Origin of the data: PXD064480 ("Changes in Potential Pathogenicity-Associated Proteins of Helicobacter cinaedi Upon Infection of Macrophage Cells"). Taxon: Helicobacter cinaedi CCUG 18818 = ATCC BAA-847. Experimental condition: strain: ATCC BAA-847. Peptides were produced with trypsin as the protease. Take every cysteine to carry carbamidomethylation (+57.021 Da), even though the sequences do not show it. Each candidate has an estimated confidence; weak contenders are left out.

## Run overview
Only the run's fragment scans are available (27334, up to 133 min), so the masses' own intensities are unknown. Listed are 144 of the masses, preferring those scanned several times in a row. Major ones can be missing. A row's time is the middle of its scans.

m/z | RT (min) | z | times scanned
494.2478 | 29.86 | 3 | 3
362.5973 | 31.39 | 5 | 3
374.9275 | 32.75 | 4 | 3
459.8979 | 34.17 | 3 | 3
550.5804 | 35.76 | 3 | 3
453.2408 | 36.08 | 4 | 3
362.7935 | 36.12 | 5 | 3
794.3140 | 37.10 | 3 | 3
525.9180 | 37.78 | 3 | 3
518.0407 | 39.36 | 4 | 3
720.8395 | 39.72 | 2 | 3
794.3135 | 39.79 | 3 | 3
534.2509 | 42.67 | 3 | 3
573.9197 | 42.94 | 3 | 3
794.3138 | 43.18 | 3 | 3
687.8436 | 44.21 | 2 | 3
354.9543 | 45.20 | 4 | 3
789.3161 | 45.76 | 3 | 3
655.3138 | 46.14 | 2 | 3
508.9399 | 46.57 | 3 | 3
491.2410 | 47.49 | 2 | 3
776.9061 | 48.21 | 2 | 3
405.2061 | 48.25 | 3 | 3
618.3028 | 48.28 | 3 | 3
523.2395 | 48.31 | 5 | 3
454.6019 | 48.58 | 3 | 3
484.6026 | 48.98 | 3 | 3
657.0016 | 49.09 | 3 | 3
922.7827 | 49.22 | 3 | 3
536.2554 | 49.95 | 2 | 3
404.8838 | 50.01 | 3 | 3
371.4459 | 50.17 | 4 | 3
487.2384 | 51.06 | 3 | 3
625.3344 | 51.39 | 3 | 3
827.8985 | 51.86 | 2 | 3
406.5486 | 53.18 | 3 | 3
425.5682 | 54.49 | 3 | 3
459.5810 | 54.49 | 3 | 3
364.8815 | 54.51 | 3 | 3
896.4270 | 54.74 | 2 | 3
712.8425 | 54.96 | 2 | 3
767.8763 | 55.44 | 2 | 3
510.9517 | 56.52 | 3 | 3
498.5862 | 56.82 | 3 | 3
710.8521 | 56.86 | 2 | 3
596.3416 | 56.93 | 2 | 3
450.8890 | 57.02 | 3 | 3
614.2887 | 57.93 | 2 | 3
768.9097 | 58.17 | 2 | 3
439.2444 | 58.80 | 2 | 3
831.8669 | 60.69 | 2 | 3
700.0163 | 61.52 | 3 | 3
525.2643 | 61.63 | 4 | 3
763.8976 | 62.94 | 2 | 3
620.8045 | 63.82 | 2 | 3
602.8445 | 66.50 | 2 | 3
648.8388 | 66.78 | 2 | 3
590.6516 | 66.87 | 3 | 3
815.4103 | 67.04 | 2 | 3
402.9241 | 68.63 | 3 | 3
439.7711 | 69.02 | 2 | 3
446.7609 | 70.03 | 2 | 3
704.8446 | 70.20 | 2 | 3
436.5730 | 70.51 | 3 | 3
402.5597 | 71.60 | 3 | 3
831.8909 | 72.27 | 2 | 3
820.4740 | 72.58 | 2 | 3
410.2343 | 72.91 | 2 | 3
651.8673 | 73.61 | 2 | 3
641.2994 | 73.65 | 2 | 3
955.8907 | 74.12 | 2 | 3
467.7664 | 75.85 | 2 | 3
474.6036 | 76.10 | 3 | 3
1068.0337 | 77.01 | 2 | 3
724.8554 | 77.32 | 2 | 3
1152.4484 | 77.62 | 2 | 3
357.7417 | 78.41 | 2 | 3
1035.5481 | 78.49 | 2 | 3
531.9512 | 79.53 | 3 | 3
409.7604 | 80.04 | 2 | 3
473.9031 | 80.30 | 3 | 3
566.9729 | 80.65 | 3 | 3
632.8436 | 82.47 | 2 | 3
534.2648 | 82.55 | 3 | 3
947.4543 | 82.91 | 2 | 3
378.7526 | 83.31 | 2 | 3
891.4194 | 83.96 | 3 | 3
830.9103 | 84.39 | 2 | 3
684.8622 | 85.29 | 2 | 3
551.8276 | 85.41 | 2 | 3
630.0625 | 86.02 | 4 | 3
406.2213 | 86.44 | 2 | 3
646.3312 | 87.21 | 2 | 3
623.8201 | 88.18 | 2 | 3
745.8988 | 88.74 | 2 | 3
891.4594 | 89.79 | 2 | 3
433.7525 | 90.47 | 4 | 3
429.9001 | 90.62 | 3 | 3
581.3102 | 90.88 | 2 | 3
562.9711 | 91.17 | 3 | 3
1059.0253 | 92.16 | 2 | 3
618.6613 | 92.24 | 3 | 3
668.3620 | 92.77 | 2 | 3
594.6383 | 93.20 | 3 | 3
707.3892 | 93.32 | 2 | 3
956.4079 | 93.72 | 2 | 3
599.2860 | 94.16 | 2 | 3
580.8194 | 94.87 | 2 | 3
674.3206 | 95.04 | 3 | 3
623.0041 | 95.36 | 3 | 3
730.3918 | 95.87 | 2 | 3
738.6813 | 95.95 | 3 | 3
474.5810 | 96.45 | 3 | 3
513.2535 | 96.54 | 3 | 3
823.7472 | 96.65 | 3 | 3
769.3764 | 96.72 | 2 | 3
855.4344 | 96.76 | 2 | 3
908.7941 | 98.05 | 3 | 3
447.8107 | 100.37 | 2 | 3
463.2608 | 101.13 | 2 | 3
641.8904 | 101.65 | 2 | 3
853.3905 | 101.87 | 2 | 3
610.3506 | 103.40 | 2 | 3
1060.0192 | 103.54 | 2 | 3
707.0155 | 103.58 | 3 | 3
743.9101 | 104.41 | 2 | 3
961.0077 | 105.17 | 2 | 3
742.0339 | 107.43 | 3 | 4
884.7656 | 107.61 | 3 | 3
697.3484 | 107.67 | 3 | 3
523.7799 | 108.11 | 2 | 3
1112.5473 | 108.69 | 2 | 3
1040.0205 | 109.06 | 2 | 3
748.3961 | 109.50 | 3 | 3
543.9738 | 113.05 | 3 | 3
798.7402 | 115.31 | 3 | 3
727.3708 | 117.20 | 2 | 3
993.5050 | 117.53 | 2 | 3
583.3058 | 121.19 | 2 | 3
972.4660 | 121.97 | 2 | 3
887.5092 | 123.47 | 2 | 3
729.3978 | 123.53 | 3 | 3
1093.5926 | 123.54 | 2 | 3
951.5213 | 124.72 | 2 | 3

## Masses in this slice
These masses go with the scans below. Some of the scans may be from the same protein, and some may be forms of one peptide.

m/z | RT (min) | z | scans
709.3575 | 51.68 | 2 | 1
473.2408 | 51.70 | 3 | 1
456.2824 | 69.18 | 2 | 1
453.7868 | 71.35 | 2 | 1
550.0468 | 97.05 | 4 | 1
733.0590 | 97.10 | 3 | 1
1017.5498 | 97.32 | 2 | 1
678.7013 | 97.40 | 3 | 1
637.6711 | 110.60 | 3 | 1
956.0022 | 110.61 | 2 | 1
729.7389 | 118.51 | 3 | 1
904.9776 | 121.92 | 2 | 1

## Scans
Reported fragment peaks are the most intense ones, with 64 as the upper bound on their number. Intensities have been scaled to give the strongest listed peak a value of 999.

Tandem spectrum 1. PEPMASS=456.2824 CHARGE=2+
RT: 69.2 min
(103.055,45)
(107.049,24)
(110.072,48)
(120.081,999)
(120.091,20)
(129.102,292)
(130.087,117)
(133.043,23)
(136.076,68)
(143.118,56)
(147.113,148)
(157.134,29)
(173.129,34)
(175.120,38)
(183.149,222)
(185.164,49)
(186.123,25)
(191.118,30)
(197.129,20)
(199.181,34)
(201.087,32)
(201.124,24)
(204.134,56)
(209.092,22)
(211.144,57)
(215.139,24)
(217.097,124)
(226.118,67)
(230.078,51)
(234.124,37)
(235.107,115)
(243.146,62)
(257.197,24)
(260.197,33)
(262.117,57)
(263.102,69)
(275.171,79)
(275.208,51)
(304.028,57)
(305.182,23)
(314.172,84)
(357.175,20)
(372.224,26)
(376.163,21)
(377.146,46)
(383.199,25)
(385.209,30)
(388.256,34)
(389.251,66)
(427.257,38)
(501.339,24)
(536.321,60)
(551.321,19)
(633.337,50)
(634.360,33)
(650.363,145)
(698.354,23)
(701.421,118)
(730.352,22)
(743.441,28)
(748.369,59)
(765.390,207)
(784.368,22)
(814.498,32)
Call: unidentified

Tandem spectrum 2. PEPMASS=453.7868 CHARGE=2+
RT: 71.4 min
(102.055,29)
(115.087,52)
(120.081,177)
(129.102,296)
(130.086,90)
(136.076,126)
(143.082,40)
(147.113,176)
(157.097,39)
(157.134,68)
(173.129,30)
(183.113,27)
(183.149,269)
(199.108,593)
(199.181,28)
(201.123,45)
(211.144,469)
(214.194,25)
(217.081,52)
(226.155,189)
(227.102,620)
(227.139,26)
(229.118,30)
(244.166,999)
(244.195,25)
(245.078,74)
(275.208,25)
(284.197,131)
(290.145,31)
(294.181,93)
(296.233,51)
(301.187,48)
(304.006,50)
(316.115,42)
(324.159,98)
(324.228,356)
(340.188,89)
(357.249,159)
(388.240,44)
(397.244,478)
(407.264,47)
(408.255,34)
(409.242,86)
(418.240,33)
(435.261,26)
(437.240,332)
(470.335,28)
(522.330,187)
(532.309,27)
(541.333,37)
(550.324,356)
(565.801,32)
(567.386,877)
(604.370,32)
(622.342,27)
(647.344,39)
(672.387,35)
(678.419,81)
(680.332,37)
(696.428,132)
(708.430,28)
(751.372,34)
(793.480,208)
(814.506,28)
Call: IPEPIIPK [99%]
Protein: Tryptophan--tRNA ligase (trpS, A0AAI8QGE4)
Annotation:
147.113 → y1
244.166 → y2
357.249 → y3
470.335 → y4
567.386 → y5
284.197 → y5++
696.428 → y6
793.480 → y7
397.244 → y7++
211.144 → b2
340.188 → b3
437.240 → b4
550.324 → b5
129.102 → y1-H2O
130.086 → y1-NH3
226.155 → y2-H2O
227.139 → y2-NH3
678.419 → y6-H2O
388.240 → y7-H2O++
532.309 → b5-H2O
183.149 → a2
409.242 → a4
522.330 → a5
199.108 → internal PE-CO
227.102 → internal PE
324.228 → internal PII
102.055 → E immonium

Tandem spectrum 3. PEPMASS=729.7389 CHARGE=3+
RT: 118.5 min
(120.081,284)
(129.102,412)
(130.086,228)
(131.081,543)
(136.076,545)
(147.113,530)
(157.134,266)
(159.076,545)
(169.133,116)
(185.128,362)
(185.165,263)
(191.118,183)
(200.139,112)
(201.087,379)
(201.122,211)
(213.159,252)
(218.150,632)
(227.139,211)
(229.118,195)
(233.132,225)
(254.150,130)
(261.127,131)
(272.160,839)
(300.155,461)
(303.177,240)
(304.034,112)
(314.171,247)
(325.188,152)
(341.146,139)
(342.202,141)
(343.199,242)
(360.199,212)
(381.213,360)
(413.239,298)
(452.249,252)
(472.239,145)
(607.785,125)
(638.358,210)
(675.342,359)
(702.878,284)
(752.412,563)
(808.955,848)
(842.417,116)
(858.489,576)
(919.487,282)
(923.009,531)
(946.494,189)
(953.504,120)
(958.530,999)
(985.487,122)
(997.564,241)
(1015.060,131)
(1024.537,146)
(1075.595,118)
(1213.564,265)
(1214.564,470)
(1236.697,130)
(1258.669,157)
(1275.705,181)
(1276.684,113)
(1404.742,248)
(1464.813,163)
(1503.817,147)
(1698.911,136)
Call: SAIAEVLVESLRPIQEAYAK [99%]
Protein: Tryptophan--tRNA ligase (trpS, A0AAI8QGE4)
Annotation:
147.113 → y1
218.150 → y2
381.213 → y3
452.249 → y4
919.487 → y8
1075.595 → y9
1275.705 → y11
638.358 → y11++
1404.742 → y12
702.878 → y12++
1503.817 → y13
752.412 → y13++
808.955 → y14++
858.489 → y15++
923.009 → y16++
958.530 → y17++
159.076 → b2
272.160 → b3
343.199 → b4
472.239 → b5
129.102 → y1-H2O
130.086 → y1-NH3
200.139 → y2-H2O
201.122 → y2-NH3
1258.669 → y11-NH3
254.150 → b3-H2O
325.188 → b4-H2O
131.081 → a2
157.134 → internal AI-CO
185.128 → internal AI
185.165 → internal VL-CO
201.087 → internal AE
213.159 → internal VL
229.118 → internal EV
300.155 → internal AEV
314.171 → internal IAE
342.202 → internal EVL
413.239 → internal IAEV
136.076 → Y immonium

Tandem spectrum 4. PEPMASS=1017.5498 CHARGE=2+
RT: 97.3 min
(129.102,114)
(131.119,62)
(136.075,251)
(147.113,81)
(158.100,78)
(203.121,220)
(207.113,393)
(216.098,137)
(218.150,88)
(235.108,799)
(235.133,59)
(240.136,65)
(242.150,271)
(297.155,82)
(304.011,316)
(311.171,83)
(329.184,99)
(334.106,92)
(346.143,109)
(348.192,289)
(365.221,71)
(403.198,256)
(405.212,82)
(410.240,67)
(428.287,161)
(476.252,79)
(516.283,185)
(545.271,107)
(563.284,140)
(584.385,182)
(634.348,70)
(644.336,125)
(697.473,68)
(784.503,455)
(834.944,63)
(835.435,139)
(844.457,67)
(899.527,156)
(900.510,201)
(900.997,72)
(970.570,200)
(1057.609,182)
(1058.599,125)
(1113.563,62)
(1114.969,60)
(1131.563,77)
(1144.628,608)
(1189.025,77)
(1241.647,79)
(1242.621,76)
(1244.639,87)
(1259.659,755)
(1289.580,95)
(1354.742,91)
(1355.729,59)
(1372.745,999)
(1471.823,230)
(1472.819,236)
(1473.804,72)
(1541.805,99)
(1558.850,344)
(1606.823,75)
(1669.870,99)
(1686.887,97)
Call: AYIQSVLDSSADSIRPIAK [99%]
Protein: Tryptophan--tRNA ligase (trpS, A0AAI8QGE4)
Annotation:
147.113 → y1
218.150 → y2
428.287 → y4
584.385 → y5
697.473 → y6
784.503 → y7
899.527 → y8
970.570 → y9
1057.609 → y10
1144.628 → y11
1259.659 → y12
1372.745 → y13
1471.823 → y14
1558.850 → y15
1686.887 → y16
900.510 → y17++
235.108 → b2
348.192 → b3
476.252 → b4
563.284 → b5
1606.823 → b15
129.102 → y1-H2O
1241.647 → y12-H2O
1242.621 → y12-NH3
1354.742 → y13-H2O
1355.729 → y13-NH3
1541.805 → y15-NH3
1669.870 → y16-NH3
834.944 → y16-H2O++
835.435 → y16-NH3++
545.271 → b5-H2O
644.336 → b6-H2O
207.113 → a2
216.098 → internal QS
242.150 → internal IQ
311.171 → internal IQS-H2O
329.184 → internal IQS
405.212 → internal YIQ
136.075 → Y immonium
1472.819 → y14 13C

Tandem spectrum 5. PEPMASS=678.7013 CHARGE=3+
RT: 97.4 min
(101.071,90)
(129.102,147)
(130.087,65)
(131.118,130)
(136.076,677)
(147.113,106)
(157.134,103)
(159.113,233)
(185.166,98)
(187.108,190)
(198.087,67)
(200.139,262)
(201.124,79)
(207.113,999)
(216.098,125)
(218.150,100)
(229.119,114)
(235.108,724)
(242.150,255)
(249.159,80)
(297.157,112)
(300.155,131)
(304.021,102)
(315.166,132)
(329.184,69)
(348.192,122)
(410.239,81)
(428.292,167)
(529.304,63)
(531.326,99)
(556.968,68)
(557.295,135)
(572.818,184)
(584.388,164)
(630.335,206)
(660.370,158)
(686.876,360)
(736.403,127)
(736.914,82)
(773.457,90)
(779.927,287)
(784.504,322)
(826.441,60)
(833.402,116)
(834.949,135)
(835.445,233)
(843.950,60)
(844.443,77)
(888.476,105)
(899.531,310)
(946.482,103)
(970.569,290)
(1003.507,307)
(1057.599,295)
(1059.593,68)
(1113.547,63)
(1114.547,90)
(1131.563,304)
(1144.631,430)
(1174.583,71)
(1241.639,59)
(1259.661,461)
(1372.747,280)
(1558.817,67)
Same neutral mass as scan 4, in a different charge state and at about the same time. Recurring here: that scan's y5, y7, y8, y9, y10, y11, y12 and y13.
Call: AYIQSVLDSSADSIRPIAK [99%]
Protein: Tryptophan--tRNA ligase (trpS, A0AAI8QGE4)
Annotation:
147.113 → y1
218.150 → y2
584.388 → y5
784.504 → y7
899.531 → y8
970.569 → y9
1057.599 → y10
529.304 → y10++
1144.631 → y11
572.818 → y11++
1259.661 → y12
630.335 → y12++
1372.747 → y13
686.876 → y13++
736.403 → y14++
779.927 → y15++
843.950 → y16++
235.108 → b2
348.192 → b3
129.102 → y1-H2O
130.087 → y1-NH3
200.139 → y2-H2O
201.124 → y2-NH3
1241.639 → y12-H2O
834.949 → y16-H2O++
835.445 → y16-NH3++
207.113 → a2
159.113 → internal SV-CO
187.108 → internal SV
198.087 → internal QS-H2O
216.098 → internal QS
229.119 → internal LD
242.150 → internal IQ
297.157 → internal QSV-H2O
315.166 → internal QSV
329.184 → internal IQS
101.071 → Q immonium
136.076 → Y immonium

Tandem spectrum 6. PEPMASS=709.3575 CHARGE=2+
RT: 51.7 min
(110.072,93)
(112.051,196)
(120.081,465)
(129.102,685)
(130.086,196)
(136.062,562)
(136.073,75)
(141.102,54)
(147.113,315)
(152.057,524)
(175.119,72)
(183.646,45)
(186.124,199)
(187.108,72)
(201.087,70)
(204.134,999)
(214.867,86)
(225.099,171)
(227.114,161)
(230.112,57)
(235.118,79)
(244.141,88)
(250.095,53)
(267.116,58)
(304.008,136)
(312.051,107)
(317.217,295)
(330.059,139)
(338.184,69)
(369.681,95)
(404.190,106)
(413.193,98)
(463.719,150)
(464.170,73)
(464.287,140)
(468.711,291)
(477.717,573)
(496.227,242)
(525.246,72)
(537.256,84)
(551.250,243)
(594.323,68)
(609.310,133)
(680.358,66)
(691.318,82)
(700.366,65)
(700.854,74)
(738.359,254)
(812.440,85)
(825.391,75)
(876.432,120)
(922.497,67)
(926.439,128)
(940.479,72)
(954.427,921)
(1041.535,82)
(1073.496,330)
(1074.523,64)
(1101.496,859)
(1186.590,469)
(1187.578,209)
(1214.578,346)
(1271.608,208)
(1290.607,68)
Call: SRHDIESEFIGK [99%]
Protein: Tryptophan--tRNA ligase (trpS, A0AAI8QGE4)
Annotation:
147.113 → y1
204.134 → y2
317.217 → y3
464.287 → y4
680.358 → y6
922.497 → y8
244.141 → b2
496.227 → b4
609.310 → b5
738.359 → b6
369.681 → b6++
825.391 → b7
413.193 → b7++
954.427 → b8
477.717 → b8++
1101.496 → b9
551.250 → b9++
1214.578 → b10
1271.608 → b11
129.102 → y1-H2O
130.086 → y1-NH3
186.124 → y2-H2O
187.108 → y2-NH3
227.114 → b2-NH3
404.190 → b7-H2O++
468.711 → b8-H2O++
926.439 → a8
1073.496 → a9
1186.590 → a10
110.072 → H immonium
120.081 → F immonium

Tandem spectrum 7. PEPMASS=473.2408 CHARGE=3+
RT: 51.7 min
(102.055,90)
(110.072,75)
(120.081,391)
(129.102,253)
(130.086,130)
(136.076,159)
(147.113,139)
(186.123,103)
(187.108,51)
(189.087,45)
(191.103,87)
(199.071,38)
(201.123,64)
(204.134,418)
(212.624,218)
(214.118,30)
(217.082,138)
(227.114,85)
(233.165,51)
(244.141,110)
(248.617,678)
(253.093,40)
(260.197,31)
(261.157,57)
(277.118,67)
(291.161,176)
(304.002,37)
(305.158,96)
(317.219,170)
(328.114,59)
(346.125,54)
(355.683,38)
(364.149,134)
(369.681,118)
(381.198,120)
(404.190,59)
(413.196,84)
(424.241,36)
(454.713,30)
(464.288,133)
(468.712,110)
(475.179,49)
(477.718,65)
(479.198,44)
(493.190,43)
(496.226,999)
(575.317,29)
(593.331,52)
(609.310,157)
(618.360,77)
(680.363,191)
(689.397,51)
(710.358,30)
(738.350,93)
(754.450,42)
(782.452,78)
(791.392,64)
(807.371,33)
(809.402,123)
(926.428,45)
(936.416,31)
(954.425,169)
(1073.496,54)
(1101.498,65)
The same neutral mass as scan 6, at another charge and at about the same time. Recurring here: scan 6's b8, b8++, b9, y1, y2, y3, y4 and y6.
Call: SRHDIESEFIGK [99%]
Protein: Tryptophan--tRNA ligase (trpS, A0AAI8QGE4)
Annotation:
147.113 → y1
204.134 → y2
317.219 → y3
464.288 → y4
593.331 → y5
680.363 → y6
809.402 → y7
244.141 → b2
381.198 → b3
191.103 → b3++
496.226 → b4
248.617 → b4++
609.310 → b5
305.158 → b5++
738.350 → b6
369.681 → b6++
413.196 → b7++
954.425 → b8
477.718 → b8++
1101.498 → b9
129.102 → y1-H2O
130.086 → y1-NH3
186.123 → y2-H2O
187.108 → y2-NH3
575.317 → y5-H2O
791.392 → y7-H2O
227.114 → b2-NH3
479.198 → b4-NH3
807.371 → b7-H2O
404.190 → b7-H2O++
936.416 → b8-H2O
468.712 → b8-H2O++
710.358 → a6
926.428 → a8
1073.496 → a9
189.087 → internal ES-CO
199.071 → internal ES-H2O
217.082 → internal ES
233.165 → internal FI-CO
253.093 → internal HD
261.157 → internal FI
277.118 → internal EF
328.114 → internal ESE-H2O
346.125 → internal ESE
364.149 → internal SEF
493.190 → internal ESEF
102.055 → E immonium
110.072 → H immonium
120.081 → F immonium

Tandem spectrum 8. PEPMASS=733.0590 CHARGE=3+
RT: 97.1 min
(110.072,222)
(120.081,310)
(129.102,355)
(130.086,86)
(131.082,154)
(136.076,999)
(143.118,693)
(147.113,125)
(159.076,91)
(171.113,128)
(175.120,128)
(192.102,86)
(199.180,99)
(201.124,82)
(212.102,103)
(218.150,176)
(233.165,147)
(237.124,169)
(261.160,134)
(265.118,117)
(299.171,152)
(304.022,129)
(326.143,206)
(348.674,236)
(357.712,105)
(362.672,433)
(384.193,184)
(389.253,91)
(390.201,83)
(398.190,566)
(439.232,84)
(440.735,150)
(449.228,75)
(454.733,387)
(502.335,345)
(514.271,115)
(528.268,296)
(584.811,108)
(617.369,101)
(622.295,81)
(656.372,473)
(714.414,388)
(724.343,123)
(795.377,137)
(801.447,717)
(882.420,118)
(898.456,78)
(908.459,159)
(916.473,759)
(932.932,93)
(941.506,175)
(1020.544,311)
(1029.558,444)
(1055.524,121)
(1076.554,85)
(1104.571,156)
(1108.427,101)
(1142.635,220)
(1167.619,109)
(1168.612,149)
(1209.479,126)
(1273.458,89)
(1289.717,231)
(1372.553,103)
Call: SAKGENHAIFLLDSPDIITR [99%]
Protein: Tryptophan--tRNA ligase (trpS, A0AAI8QGE4)
Annotation:
175.120 → y1
389.253 → y3
502.335 → y4
617.369 → y5
714.414 → y6
357.712 → y6++
801.447 → y7
916.473 → y8
1029.558 → y9
1142.635 → y10
1289.717 → y11
159.076 → b2
237.124 → b5++
724.343 → b7
362.672 → b7++
795.377 → b8
398.190 → b8++
908.459 → b9
454.733 → b9++
1055.524 → b10
528.268 → b10++
1168.612 → b11
584.811 → b11++
898.456 → y8-H2O
131.082 → a2
233.165 → internal IF-CO
261.160 → internal IF
110.072 → H immonium
120.081 → F immonium

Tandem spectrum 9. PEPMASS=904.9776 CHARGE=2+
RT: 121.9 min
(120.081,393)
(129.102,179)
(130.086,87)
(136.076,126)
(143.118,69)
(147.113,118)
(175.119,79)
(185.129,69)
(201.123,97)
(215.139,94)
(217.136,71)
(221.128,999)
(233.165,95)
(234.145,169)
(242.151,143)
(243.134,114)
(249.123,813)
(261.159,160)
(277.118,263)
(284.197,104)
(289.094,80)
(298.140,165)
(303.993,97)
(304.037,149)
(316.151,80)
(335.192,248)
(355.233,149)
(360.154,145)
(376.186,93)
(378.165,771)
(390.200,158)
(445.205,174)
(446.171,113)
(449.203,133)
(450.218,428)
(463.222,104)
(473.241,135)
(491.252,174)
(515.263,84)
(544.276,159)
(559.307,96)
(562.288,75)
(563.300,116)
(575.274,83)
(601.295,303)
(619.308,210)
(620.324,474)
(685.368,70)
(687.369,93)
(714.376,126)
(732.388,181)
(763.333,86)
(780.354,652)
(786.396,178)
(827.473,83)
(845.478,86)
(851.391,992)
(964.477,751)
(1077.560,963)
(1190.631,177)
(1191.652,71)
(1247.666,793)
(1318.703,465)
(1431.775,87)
Call: TFELAGILLACGIDTSK [99%]
Protein: Tryptophan--tRNA ligase (trpS, A0AAI8QGE4)
Annotation:
147.113 → y1
234.145 → y2
335.192 → y3
450.218 → y4
563.300 → y5
620.324 → y6
780.354 → y7
851.391 → y8
964.477 → y9
1077.560 → y10
1247.666 → y12
1318.703 → y13
1431.775 → y14
249.123 → b2
378.165 → b3
491.252 → b4
562.288 → b5
619.308 → b6
732.388 → b7
845.478 → b8
129.102 → y1-H2O
130.086 → y1-NH3
763.333 → y7-NH3
360.154 → b3-H2O
473.241 → b4-H2O
544.276 → b5-H2O
601.295 → b6-H2O
714.376 → b7-H2O
827.473 → b8-H2O
221.128 → a2
185.129 → internal LA
215.139 → internal EL-CO
242.151 → internal LAG
243.134 → internal EL
277.118 → internal FE
284.197 → internal GIL
289.094 → internal ACG
355.233 → internal LAGI
390.200 → internal FEL
446.171 → internal CGID
120.081 → F immonium

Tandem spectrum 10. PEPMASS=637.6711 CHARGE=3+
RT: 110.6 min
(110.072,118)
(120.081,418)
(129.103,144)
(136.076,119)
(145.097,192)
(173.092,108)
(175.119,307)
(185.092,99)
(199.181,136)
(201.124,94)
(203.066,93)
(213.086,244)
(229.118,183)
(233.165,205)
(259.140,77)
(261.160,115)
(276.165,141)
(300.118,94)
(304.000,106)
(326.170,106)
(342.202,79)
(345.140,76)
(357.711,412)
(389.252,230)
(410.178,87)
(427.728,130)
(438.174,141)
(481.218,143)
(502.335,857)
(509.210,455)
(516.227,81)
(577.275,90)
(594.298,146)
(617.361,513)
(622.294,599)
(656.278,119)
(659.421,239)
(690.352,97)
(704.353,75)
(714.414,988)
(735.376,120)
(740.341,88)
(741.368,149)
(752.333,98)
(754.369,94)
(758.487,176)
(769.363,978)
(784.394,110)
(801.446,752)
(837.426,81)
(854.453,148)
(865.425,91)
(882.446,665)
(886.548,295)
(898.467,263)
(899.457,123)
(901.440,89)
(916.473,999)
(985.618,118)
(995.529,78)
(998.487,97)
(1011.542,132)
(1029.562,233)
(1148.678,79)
Against scan 8, this peptide measures about 286.16 Da lighter. Recurring here: scan 8's y3, y4, y5, y6, y6++, y7, y8 and y9. Shifted by that mass: scan 8's b7 to 438.174 (b4 here), b8 to 509.210 (b5 here), b9 to 622.294 (b6 here), b10 to 769.363 (b7 here), b11 to 882.446 (b8 here).
Call: GENHAIFLLDSPDIITR [99%]
Protein: Tryptophan--tRNA ligase (trpS, A0AAI8QGE4)
Annotation:
175.119 → y1
276.165 → y2
389.252 → y3
502.335 → y4
617.361 → y5
714.414 → y6
357.711 → y6++
801.446 → y7
916.473 → y8
1029.562 → y9
438.174 → b4
509.210 → b5
622.294 → b6
769.363 → b7
882.446 → b8
995.529 → b9
259.140 → y2-NH3
898.467 → y8-H2O
1011.542 → y9-H2O
854.453 → y15-NH3++
752.333 → b7-NH3
865.425 → b8-NH3
410.178 → a4
481.218 → a5
594.298 → a6
741.368 → a7
185.092 → internal SP
201.124 → internal LD-CO
203.066 → internal DS
213.086 → internal PD
229.118 → internal LD
233.165 → internal IF-CO
261.160 → internal IF
300.118 → internal DSP
326.170 → internal PDI
342.202 → internal LLD
110.072 → H immonium
120.081 → F immonium
Likely interfering peptide: TADDLIEATQDTGAYVQVSGVLKR [z=4] - b2 173.092, b5 516.227, y6 659.421, y7 758.487, y8 886.548, y9 985.618, y10 1148.678

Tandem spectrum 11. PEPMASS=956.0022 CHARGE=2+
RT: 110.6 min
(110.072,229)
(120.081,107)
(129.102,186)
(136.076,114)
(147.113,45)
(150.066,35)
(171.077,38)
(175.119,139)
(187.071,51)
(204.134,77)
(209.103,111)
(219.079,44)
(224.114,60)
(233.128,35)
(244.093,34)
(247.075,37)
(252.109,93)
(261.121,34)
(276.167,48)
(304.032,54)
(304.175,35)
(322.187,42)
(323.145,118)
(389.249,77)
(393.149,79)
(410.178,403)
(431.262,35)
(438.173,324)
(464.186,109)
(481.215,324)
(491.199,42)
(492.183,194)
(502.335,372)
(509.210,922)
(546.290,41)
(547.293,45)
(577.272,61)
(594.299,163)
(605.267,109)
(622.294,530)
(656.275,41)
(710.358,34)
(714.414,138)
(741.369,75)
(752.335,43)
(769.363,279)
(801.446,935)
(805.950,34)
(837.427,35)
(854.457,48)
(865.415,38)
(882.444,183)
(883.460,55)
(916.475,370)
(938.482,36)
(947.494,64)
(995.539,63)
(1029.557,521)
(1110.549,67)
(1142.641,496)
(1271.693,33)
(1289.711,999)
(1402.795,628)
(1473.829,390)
Same neutral mass as scan 10, at another charge and at about the same time. Recurring here: scan 10's y1, y2, y3, y4, y6, y7, y8 and y9.
Call: GENHAIFLLDSPDIITR [99%]
Protein: Tryptophan--tRNA ligase (trpS, A0AAI8QGE4)
Annotation:
175.119 → y1
276.167 → y2
389.249 → y3
502.335 → y4
714.414 → y6
801.446 → y7
916.475 → y8
1029.557 → y9
1142.641 → y10
1289.711 → y11
1402.795 → y12
1473.829 → y13
805.950 → y14++
187.071 → b2
438.173 → b4
509.210 → b5
622.294 → b6
769.363 → b7
882.444 → b8
995.539 → b9
1110.549 → b10
1271.693 → y11-H2O
854.457 → y15-NH3++
491.199 → b5-H2O
492.183 → b5-NH3
605.267 → b6-NH3
752.335 → b7-NH3
865.415 → b8-NH3
410.178 → a4
481.215 → a5
594.299 → a6
741.369 → a7
947.494 → p-NH3++
209.103 → internal HA
224.114 → internal NH-CO
244.093 → internal EN
252.109 → internal NH
322.187 → internal HAI
323.145 → internal NHA
110.072 → H immonium
120.081 → F immonium

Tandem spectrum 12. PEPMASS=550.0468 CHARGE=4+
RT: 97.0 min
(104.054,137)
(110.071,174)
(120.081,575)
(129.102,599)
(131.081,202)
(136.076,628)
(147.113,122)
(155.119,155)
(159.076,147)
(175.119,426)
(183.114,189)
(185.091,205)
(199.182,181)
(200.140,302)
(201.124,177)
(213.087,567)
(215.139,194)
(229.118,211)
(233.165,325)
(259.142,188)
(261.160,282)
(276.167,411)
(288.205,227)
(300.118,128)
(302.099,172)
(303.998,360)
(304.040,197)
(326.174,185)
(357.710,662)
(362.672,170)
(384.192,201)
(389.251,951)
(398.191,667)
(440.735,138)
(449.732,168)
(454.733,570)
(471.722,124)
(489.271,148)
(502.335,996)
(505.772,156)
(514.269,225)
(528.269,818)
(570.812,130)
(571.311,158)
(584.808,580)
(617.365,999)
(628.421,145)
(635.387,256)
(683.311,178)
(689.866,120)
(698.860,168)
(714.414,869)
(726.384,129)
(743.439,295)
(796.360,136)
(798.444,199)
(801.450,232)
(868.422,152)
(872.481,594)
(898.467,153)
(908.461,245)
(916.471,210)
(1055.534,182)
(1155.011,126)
The same neutral mass as scan 8, at another charge and at about the same time. The peaks in common include scan 8's y1, y3, y4, y5, y6, y6++, y7 and y8.
Call: SAKGENHAIFLLDSPDIITR [99%]
Protein: Tryptophan--tRNA ligase (trpS, A0AAI8QGE4)
Annotation:
175.119 → y1
276.167 → y2
389.251 → y3
502.335 → y4
617.365 → y5
714.414 → y6
357.710 → y6++
801.450 → y7
916.471 → y8
159.076 → b2
362.672 → b7++
398.191 → b8++
908.461 → b9
454.733 → b9++
1055.534 → b10
528.269 → b10++
584.808 → b11++
698.860 → b13++
259.142 → y2-NH3
898.467 → y8-H2O
449.732 → y8-H2O++
689.866 → b13-H2O++
131.081 → a2
185.091 → internal SP
200.140 → internal AK
201.124 → internal LD-CO
213.087 → internal PD
215.139 → internal IT
229.118 → internal LD
233.165 → internal IF-CO
261.160 → internal IF
300.118 → internal DSP
326.174 → internal PDI
489.271 → internal FLLD
110.071 → H immonium
120.081 → F immonium

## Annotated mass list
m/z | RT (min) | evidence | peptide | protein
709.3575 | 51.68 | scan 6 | SRHDIESEFIGK | trpS
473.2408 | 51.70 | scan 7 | SRHDIESEFIGK | trpS
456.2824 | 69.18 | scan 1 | unlabelled | -
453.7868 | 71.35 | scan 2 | IPEPIIPK | trpS
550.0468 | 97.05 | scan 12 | SAKGENHAIFLLDSPDIITR | trpS
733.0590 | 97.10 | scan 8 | SAKGENHAIFLLDSPDIITR | trpS
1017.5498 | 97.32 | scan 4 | AYIQSVLDSSADSIRPIAK | trpS
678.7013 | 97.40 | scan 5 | AYIQSVLDSSADSIRPIAK | trpS
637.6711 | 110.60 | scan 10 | GENHAIFLLDSPDIITR | trpS
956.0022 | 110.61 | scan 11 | GENHAIFLLDSPDIITR | trpS
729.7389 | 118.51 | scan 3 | SAIAEVLVESLRPIQEAYAK | trpS
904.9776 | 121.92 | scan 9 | TFELAGILLACGIDTSK | trpS

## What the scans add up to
- Scans 2, 3, 4, 5, 6, 7, 8, 9, 10, 11 and 12: 7 peptides of Tryptophan--tRNA ligase (trpS, A0AAI8QGE4). These scans cover residues 72-88, 186-193, 211-230, 266-277, 284-303 and 309-327 of its 340 residues.